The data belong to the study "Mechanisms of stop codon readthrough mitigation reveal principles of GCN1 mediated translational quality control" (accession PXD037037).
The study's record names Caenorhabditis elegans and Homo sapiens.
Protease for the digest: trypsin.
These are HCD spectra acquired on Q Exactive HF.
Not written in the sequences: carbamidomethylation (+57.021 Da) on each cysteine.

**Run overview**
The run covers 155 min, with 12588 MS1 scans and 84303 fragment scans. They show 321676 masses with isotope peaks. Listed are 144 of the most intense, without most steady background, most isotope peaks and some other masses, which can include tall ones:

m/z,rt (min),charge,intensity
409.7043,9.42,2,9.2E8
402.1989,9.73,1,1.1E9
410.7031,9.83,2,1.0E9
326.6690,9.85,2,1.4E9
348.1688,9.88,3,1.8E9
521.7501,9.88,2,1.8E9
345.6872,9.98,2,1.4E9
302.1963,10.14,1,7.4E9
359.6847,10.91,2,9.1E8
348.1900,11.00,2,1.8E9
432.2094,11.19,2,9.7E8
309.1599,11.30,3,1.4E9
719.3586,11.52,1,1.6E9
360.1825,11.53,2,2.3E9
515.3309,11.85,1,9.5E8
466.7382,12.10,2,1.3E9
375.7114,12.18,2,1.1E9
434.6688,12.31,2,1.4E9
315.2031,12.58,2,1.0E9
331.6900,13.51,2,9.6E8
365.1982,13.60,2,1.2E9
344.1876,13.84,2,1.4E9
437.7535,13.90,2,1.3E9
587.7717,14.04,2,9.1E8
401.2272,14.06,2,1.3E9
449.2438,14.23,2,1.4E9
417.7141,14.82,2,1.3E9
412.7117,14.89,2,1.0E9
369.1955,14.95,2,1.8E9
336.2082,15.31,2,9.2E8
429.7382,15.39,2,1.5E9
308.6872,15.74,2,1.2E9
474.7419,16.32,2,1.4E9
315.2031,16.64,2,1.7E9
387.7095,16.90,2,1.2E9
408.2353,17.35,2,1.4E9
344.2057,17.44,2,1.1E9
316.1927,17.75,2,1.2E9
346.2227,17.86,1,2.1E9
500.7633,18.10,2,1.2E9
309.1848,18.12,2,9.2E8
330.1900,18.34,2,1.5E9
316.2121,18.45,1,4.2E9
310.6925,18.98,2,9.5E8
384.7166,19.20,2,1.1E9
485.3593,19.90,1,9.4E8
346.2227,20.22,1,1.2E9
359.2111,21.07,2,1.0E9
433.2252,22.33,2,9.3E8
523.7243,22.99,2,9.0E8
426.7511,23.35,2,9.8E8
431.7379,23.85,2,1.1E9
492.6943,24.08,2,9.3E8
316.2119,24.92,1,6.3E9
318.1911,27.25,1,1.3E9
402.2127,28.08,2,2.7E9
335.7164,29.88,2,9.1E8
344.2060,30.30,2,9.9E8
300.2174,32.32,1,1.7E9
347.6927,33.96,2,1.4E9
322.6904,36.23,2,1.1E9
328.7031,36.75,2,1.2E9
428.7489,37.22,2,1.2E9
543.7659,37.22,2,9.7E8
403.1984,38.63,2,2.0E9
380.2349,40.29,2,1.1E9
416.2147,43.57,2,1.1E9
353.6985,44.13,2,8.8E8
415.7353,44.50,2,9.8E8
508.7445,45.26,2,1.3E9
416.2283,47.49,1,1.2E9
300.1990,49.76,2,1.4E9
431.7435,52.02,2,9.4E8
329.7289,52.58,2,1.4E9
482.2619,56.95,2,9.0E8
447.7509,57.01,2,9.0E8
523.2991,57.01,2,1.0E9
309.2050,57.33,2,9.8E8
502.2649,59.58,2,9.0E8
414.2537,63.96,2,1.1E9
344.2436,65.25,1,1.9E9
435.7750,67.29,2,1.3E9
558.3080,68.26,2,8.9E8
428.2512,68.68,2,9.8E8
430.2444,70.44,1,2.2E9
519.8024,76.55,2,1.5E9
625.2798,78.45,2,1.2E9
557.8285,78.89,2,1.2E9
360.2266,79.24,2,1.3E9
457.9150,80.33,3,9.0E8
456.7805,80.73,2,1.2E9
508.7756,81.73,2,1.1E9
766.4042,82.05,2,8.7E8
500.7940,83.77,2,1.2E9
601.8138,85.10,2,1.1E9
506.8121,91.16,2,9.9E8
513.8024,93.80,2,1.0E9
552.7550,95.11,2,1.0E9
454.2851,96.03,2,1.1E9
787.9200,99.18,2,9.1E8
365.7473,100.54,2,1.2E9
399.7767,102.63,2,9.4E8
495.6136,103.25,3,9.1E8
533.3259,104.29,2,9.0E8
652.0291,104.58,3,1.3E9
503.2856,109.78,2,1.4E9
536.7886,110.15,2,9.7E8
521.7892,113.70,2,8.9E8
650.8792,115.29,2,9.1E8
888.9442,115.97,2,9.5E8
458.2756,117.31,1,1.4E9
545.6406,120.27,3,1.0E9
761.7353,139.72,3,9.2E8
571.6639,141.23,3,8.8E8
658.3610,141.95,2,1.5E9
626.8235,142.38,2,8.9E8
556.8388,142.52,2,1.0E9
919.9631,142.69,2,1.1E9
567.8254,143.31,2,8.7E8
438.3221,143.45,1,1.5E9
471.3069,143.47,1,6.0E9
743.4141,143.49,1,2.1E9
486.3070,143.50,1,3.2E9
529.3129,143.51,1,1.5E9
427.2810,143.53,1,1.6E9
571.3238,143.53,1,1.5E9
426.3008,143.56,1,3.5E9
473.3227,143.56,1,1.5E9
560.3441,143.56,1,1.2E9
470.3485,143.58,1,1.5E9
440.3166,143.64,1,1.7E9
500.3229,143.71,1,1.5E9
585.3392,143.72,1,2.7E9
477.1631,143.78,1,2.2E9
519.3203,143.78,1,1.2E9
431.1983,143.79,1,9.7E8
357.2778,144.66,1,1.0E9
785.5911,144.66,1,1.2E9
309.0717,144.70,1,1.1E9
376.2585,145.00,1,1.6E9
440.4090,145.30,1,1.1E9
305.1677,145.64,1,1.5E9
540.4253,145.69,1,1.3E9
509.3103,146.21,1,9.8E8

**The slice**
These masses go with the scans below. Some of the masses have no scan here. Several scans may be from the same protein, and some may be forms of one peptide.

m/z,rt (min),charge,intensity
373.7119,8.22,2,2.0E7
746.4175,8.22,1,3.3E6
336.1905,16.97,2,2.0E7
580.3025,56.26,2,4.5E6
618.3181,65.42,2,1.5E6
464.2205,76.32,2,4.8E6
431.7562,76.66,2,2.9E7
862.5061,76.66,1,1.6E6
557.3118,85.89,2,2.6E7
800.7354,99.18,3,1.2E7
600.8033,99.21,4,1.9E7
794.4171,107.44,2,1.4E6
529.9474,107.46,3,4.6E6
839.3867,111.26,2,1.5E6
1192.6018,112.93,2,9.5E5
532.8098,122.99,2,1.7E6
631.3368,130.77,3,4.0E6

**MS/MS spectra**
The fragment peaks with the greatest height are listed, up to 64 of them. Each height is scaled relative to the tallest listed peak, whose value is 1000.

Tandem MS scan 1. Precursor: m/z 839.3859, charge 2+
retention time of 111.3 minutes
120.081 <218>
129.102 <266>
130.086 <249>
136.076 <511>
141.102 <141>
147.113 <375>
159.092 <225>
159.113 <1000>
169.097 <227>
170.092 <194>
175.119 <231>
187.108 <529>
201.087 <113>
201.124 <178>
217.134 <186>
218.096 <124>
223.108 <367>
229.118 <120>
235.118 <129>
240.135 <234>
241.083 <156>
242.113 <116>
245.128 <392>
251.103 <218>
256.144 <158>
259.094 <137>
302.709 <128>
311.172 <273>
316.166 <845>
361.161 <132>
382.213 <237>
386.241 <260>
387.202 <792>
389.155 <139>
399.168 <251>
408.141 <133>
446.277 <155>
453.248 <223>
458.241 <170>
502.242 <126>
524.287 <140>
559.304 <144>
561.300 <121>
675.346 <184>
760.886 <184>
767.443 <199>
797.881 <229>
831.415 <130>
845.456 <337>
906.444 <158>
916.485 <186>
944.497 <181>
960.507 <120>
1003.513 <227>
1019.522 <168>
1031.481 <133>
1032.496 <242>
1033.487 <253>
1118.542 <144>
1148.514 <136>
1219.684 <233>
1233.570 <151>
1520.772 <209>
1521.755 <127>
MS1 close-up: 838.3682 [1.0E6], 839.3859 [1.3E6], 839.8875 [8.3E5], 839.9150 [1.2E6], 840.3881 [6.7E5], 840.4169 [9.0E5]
Peptide call: SVEEDDSAGLNDWIK
ID confidence: firm, 99%
From: Mesocentin (dig-1, Q09165)
Fragment matches:
y1-H2O	129.10
y1-NH3	130.09
y1	147.11
immonium W	159.09
a2	159.11
b2-H2O	169.10
b2	187.11
y3	446.28
y4	561.30
y5	675.35
y7	845.46
y8	916.49
y9	1003.51
y10	1118.54
y11	1233.57
Probably co-isolated: YEDLDVLSNAPESVK, charge 2, m/z 839.91; its peaks: b3 408.14, y5 559.30, y8 831.42, y9 944.50

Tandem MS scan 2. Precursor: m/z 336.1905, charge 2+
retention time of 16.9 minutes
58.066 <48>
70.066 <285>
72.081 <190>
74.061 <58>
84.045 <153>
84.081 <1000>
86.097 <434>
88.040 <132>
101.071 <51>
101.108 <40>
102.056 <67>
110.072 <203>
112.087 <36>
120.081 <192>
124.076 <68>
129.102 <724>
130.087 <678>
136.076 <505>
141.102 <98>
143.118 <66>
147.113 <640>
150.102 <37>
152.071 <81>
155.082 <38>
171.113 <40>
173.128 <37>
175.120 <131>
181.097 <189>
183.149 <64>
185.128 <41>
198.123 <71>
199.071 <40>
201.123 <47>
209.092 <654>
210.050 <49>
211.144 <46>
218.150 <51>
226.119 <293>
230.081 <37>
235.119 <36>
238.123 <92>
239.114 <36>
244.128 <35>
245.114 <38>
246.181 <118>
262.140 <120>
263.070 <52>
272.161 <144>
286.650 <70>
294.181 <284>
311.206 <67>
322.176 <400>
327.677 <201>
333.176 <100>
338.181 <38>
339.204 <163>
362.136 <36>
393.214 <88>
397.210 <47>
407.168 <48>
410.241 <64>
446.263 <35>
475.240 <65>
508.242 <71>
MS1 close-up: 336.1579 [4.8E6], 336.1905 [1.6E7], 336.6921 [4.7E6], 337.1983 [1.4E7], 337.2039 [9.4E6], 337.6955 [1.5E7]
Peptide call: APGAEVK
ID confidence: fair, 65%
From: Nck-associated protein 5-like (NCKAP5L, Q9HCH0, Homo sapiens), if the peptide is right
Fragment matches:
immonium P	70.07
immonium V	72.08
immonium E-H2O	84.05
immonium K-NH3	84.08
immonium K	101.11
immonium E	102.06
y1-H2O	129.10
y1-NH3	130.09
a2	141.10
y1	147.11
a3	198.12
b3	226.12
y2	246.18
p-NH3²⁺	327.68
y4	446.26

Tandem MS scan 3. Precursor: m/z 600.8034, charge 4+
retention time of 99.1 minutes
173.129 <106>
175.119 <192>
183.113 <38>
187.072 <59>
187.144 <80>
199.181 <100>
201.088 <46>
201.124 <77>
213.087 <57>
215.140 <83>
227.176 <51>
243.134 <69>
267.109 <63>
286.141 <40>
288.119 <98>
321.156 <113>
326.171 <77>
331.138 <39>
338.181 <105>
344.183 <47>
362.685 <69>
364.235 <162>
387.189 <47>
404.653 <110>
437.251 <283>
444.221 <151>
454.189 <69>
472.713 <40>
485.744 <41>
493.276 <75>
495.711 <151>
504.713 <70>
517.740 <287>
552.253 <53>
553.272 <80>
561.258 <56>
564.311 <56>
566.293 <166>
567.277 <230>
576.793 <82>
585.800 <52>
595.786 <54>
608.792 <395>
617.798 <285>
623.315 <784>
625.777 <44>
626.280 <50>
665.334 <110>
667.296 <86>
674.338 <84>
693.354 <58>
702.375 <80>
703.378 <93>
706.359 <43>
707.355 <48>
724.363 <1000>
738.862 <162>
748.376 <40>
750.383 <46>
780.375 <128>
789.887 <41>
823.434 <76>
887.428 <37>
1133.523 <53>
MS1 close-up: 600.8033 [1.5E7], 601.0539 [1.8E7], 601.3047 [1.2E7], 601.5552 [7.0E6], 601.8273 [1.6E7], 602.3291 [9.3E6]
Peptide call: ILHEAEGHM[Oxidation]VTLETVTGEVYR
ID confidence: firm, 99%
From: Small nuclear ribonucleoprotein Sm D3 (snr-1, Q17348)
Fragment matches:
int VT-CO	173.13
y1	175.12
int VT-H2O	183.11
int EG	187.07
int TL-CO	187.14
a2	199.18
int EA	201.09
int VT	201.12
int TL	215.14
b2	227.18
int LE	243.13
int HE	267.11
int GEV	286.14
int TGE	288.12
y2-NH3	321.16
int TLE-H2O	326.17
y2	338.18
int TLE	344.18
y6²⁺	362.69
b3	364.24
int VTGE	387.19
y3	437.25
b8²⁺	444.22
b4	493.28
b9²⁺	517.74
b5	564.31
y4	566.29
b10²⁺	567.28
b11-H2O²⁺	608.79
b11²⁺	617.80
y5	623.32
b12-H2O²⁺	665.33
b12²⁺	674.34
b6	693.35
y6-H2O	706.36
y6	724.36
b13²⁺	738.86
y13-H2O²⁺	748.38
b7	750.38
b14-H2O²⁺	780.38
y7	823.43
b8	887.43

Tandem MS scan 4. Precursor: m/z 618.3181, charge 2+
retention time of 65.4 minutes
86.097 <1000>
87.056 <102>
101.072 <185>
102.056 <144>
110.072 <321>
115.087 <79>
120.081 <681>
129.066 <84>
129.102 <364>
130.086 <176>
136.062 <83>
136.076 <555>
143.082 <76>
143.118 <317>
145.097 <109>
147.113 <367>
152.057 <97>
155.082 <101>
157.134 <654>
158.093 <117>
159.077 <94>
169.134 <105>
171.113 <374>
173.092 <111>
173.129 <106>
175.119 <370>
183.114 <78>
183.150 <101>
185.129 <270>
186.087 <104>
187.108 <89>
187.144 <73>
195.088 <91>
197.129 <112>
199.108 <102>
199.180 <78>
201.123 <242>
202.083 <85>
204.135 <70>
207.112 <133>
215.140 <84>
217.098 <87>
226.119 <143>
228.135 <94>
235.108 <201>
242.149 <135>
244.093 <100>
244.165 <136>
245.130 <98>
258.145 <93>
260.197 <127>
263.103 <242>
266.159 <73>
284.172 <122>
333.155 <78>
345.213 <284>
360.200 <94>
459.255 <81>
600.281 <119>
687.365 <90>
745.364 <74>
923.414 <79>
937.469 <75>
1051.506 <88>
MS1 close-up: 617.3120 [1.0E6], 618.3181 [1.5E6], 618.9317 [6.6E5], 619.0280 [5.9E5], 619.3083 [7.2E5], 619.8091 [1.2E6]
Peptide call: AINSYDLNPTK
ID confidence: firm, 99%
From: Glutamate carboxypeptidase 2 homolog (gcp-2.1, P91406)
Fragment matches:
immonium L/I	86.10
immonium N	87.06
y1-H2O	129.10
y1-NH3	130.09
immonium Y	136.08
y1	147.11
a2	157.13
b2	185.13
y3	345.21
y4	459.26
y6	687.37
y8	937.47
y9	1051.51

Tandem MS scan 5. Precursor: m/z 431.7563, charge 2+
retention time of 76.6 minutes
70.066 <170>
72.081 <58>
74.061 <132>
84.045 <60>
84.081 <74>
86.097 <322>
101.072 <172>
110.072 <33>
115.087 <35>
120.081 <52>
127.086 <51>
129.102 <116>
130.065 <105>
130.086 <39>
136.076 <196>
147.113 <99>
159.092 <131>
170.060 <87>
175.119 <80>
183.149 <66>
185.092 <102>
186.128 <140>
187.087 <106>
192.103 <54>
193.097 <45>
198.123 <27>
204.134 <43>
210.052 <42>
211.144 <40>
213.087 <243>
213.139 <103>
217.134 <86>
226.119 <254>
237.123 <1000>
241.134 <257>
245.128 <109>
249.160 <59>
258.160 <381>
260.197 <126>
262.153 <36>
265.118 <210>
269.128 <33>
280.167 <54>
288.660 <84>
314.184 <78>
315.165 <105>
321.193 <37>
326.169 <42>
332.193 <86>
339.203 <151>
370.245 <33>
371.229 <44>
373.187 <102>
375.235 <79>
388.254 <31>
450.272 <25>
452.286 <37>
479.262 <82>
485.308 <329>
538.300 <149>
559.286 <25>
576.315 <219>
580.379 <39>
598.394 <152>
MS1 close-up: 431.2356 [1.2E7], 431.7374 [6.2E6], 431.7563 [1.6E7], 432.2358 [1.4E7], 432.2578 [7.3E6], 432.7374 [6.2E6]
Peptide call: TYLPQLK
ID confidence: firm, 99%
From: Glutamate carboxypeptidase 2 homolog (gcp-2.1, P91406)
Fragment matches:
immonium P	70.07
a1	74.06
immonium Q-NH3	84.05
immonium K-NH3	84.08
immonium L/I	86.10
immonium Q	101.07
y1-H2O	129.10
y1-NH3	130.09
immonium Y	136.08
y1	147.11
a2	237.12
y2	260.20
b2	265.12
int LPQ	339.20
y3-H2O	370.25
y3-NH3	371.23
y3	388.25
int LPQL	452.29
y4	485.31
y5	598.39

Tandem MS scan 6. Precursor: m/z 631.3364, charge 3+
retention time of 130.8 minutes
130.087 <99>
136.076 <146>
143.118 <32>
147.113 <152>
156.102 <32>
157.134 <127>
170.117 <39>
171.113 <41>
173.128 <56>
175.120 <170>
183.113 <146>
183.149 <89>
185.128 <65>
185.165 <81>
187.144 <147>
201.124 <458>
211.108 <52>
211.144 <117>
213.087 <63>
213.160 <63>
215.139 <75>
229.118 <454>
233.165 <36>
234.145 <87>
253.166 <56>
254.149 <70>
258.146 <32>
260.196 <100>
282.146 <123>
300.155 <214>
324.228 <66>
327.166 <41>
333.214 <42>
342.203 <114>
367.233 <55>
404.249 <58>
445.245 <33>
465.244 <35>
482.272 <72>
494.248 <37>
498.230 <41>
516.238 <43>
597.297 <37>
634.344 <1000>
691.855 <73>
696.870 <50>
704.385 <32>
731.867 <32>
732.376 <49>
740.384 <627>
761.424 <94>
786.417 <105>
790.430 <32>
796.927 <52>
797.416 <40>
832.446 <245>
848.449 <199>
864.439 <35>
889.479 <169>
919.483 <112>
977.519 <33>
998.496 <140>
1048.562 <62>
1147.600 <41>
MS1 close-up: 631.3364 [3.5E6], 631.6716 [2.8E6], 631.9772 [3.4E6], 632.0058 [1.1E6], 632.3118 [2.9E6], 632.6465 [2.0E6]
Peptide call: EVAIPDLRPDTAYYIR
ID confidence: firm, 99%
From: Mesocentin (dig-1, Q09165)
Fragment matches:
immonium Y	136.08
int VA-CO	143.12
int AI-CO	157.13
int VA	171.11
y1	175.12
int IP-CO	183.15
int AI	185.13
a2	201.12
b2-H2O	211.11
int IP	211.14
int PD	213.09
b2	229.12
b3-H2O	282.15
b3	300.16
int PDLR	482.27
y10²⁺	634.34
y11²⁺	691.86
y12-NH3²⁺	731.87
y12²⁺	740.38
y6	786.42
y13²⁺	796.93
y14²⁺	832.45
y8	998.50

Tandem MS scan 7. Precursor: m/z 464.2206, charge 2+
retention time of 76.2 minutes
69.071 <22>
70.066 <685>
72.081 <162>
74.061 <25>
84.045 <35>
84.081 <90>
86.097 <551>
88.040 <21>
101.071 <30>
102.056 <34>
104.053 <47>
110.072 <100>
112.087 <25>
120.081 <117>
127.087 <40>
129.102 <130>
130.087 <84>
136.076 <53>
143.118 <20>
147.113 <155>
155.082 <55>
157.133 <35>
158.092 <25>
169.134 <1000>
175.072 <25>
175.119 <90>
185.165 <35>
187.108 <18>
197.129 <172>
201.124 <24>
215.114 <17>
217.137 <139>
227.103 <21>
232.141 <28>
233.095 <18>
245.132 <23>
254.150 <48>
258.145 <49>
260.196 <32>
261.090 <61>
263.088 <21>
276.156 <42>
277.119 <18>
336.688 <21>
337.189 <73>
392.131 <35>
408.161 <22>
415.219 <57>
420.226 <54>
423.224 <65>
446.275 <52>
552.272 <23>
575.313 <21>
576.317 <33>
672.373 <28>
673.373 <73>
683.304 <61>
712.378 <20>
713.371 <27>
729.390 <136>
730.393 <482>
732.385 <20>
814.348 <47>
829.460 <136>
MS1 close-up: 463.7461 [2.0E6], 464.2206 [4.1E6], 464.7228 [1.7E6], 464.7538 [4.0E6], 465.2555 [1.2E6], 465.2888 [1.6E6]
Peptide call: IMMEFEK
ID confidence: firm, 99%
From: Charged multivesicular body protein 2a (vps-2, Q9U2F6)
Fragment matches:
immonium E-H2O	84.05
immonium K-NH3	84.08
immonium L/I	86.10
immonium E	102.06
immonium M	104.05
immonium F	120.08
y1-H2O	129.10
y1-NH3	130.09
y1	147.11
a2	217.14
b2	245.13
y2-H2O	258.15
y2	276.16
int MME	392.13
int MEF	408.16
y3	423.22
y4	552.27
y5	683.30
y6	814.35

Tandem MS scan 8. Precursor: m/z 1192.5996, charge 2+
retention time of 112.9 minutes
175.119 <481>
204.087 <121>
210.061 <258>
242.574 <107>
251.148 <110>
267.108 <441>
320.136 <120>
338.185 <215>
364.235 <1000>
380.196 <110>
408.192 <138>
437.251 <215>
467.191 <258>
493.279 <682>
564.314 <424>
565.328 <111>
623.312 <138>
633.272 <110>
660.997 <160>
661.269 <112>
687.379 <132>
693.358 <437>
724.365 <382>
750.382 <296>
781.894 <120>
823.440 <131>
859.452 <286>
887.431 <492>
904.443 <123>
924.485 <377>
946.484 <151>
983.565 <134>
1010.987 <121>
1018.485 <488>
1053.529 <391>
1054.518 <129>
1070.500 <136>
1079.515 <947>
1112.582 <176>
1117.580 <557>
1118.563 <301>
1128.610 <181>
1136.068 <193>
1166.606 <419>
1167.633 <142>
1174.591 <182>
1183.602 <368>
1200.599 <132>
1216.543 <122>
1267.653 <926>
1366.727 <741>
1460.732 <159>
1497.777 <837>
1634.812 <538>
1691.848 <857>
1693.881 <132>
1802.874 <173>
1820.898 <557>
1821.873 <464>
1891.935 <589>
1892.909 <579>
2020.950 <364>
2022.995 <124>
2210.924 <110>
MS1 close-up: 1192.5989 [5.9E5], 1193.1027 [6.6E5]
Relative to scan 3, the neutral mass is about 16.00 Da lighter. The peaks in common include scan 3's b7, b8, y1, y2, y3, y5, y6 and y7.
Peptide call: ILHEAEGHMVTLETVTGEVYR
ID confidence: firm, 99%
From: Small nuclear ribonucleoprotein Sm D3 (snr-1, Q17348)
Fragment matches:
y1	175.12
int HE	267.11
y2	338.19
b3	364.24
int LHE	380.20
y3	437.25
int HEAE	467.19
b4	493.28
b5	564.31
y5	623.31
b6	693.36
y6	724.37
b7	750.38
y7	823.44
b8	887.43
y8	924.49
y18²⁺	1010.99
b9	1018.49
y9	1053.53
y19-H2O²⁺	1070.50
y19²⁺	1079.52
y20²⁺	1136.07
y10	1166.61
p-H2O²⁺	1183.60
b11-H2O	1200.60
y11	1267.65
y12	1366.73
b13	1460.73
y13	1497.78
y14	1634.81
y15	1691.85
y16-H2O	1802.87
y16	1820.90
y17	1891.94
y18	2020.95

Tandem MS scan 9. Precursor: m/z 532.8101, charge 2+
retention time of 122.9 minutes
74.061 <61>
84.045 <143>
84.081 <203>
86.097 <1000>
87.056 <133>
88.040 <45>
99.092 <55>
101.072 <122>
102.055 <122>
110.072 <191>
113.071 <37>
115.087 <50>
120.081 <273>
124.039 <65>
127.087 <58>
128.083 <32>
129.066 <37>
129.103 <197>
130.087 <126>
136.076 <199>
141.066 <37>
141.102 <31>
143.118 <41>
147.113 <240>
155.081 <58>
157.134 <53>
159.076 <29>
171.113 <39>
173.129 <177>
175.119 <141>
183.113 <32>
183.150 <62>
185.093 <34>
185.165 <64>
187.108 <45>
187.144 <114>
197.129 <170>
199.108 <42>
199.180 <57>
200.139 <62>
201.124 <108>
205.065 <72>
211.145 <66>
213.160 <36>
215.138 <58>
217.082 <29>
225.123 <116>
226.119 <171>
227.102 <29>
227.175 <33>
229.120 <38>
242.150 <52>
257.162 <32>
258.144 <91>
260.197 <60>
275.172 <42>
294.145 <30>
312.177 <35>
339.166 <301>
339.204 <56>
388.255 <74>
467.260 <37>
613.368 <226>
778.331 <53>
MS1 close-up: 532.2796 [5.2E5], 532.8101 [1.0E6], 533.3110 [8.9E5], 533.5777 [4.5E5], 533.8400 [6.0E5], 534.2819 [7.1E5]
Peptide call: [Gln->pyro-Glu]-QLNLPQIQK
ID confidence: firm, 99%
From: Charged multivesicular body protein 2a (vps-2, Q9U2F6)
Fragment matches:
a1	84.05
immonium K-NH3	84.08
immonium L/I	86.10
immonium N	87.06
immonium Q	101.07
y1-H2O	129.10
y1-NH3	130.09
y1	147.11
a2	197.13
b2	225.12
y2-H2O	257.16
y2-NH3	258.14
y2	275.17
b3	339.17
int LPQ	339.20
y3	388.26
int PQIQ	467.26
y5	613.37

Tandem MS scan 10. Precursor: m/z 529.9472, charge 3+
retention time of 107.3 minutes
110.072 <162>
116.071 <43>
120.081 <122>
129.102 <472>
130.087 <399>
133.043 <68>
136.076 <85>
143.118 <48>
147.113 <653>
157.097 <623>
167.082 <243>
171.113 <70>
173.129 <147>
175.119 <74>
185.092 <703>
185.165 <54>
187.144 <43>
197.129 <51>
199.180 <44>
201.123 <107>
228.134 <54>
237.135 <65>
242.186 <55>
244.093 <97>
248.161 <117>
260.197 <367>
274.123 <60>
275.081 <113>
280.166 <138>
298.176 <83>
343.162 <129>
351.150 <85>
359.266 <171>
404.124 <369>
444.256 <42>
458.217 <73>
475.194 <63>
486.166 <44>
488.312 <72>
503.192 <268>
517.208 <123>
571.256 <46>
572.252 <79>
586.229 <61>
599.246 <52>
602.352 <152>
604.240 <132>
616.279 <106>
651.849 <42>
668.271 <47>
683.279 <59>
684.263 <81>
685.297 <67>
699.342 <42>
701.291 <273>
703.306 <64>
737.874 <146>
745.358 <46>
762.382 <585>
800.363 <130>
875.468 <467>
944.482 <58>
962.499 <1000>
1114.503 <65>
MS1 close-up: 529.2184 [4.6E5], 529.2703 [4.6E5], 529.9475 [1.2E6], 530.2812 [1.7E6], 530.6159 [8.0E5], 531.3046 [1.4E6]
Peptide call: LGDEIDRIEGEITK
ID confidence: good, 90%
From: Proton-coupled zinc antiporter SLC30A9, mitochondrial (slc-30a9, Q3V5J4)
Fragment matches:
y2-NH3²⁺	116.07
y1-H2O	129.10
y1-NH3	130.09
a2	143.12
y1	147.11
b2	171.11
y4-NH3²⁺	237.14
y2	248.16
y11²⁺	651.85
y13²⁺	737.87

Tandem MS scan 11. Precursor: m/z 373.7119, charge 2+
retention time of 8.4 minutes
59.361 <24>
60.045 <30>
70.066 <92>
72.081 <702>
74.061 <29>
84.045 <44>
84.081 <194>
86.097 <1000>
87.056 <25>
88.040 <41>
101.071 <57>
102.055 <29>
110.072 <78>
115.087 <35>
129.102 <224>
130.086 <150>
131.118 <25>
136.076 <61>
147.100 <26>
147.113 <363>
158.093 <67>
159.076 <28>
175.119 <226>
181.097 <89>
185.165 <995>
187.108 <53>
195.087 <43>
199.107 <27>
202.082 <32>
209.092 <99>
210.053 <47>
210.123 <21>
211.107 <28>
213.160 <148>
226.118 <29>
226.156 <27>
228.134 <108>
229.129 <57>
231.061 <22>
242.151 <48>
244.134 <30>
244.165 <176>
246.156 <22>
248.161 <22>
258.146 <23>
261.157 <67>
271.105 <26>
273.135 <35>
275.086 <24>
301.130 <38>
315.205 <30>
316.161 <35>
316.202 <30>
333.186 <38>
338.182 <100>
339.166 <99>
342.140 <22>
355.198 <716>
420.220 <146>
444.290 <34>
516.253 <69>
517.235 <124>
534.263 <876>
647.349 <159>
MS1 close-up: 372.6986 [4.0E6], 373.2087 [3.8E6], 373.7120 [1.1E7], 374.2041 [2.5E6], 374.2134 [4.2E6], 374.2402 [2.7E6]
Peptide call: VINSSAR
ID confidence: firm, 99%
From: Major sperm protein 32 (msp-32, P53018) (or a close relative)
Fragment matches:
immonium S	60.05
immonium V	72.08
immonium L/I	86.10
immonium N	87.06
y1-NH3	158.09
int SA	159.08
y1	175.12
a2	185.17
int NS	202.08
b2	213.16
int IN	228.13
y2-NH3	229.13
y2	246.16
y3-NH3	316.16
y3	333.19
y4	420.22
y5-H2O	516.25
y5-NH3	517.24
y5	534.26
y6	647.35

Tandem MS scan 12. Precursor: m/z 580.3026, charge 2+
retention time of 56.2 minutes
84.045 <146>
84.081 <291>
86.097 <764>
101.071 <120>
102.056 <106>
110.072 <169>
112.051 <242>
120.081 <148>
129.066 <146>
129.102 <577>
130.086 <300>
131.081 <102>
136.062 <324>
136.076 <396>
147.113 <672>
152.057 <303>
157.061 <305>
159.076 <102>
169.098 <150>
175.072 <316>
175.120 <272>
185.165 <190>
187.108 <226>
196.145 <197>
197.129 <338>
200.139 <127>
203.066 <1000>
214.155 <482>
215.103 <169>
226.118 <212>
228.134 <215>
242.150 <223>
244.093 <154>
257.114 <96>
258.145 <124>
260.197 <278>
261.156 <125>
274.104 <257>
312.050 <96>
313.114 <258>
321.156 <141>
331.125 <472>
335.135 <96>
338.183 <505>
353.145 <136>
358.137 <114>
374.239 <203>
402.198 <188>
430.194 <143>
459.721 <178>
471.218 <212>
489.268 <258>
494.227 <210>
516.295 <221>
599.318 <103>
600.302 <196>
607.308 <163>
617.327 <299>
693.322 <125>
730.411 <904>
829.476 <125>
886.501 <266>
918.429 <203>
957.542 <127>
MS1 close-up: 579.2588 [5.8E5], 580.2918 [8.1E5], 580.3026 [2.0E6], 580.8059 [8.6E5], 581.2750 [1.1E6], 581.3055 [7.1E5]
Peptide call: SDAGVIQDNIK
ID confidence: firm, 99%
From: Glutamate carboxypeptidase 2 homolog (gcp-2.1, P91406)
Fragment matches:
immonium Q-NH3	84.05
immonium K-NH3	84.08
immonium L/I	86.10
immonium Q	101.07
int AG	129.07
y1-H2O	129.10
y1-NH3	130.09
y1	147.11
a2	175.07
int NI-CO	200.14
b2	203.07
int IQ-CO	214.16
int NI	228.13
int IQ	242.15
int QD	244.09
y2	260.20
b3	274.10
b4-H2O	313.11
b4	331.13
int QDN	358.14
y3	374.24
a5	402.20
b5	430.19
int IQDN	471.22
y4	489.27
y5-H2O	599.32
y5-NH3	600.30
y5	617.33
y6	730.41
y7	829.48
y8	886.50
y9	957.54

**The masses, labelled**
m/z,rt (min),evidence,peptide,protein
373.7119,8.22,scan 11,VINSSAR,msp-32 (or a close relative)
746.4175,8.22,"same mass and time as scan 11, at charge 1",VINSSAR,msp-32 (or a close relative)
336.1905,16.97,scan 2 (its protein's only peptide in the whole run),APGAEVK (uncertain),"NCKAP5L, if the peptide is right (rests on one peptide)"
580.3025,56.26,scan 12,SDAGVIQDNIK,gcp-2.1
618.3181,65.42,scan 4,AINSYDLNPTK,gcp-2.1
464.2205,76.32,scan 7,IMMEFEK,vps-2
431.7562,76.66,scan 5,TYLPQLK,gcp-2.1
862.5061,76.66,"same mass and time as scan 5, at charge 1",TYLPQLK,gcp-2.1
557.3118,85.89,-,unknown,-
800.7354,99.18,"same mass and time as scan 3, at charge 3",ILHEAEGHM[Oxidation]VTLETVTGEVYR,snr-1
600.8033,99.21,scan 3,ILHEAEGHM[Oxidation]VTLETVTGEVYR,snr-1
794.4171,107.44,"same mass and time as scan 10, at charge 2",LGDEIDRIEGEITK,slc-30a9
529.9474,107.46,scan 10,LGDEIDRIEGEITK,slc-30a9
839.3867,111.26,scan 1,SVEEDDSAGLNDWIK,dig-1
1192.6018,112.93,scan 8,ILHEAEGHMVTLETVTGEVYR,snr-1
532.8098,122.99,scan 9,[Gln->pyro-Glu]-QLNLPQIQK,vps-2
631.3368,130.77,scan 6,EVAIPDLRPDTAYYIR,dig-1

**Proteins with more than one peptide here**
- Scans 1 and 6: 2 peptides of Mesocentin (dig-1, Q09165). These scans cover residues 453-468 and 1743-1757 of its 13100 residues.
- Scans 4, 5 and 12: 3 peptides of Glutamate carboxypeptidase 2 homolog (gcp-2.1, P91406). These scans cover residues 63-73, 617-623 and 732-742 of its 770 residues.
- Scans 7 and 9: 2 peptides of Charged multivesicular body protein 2a (vps-2, Q9U2F6). These scans cover residues 116-131 of its 237 residues.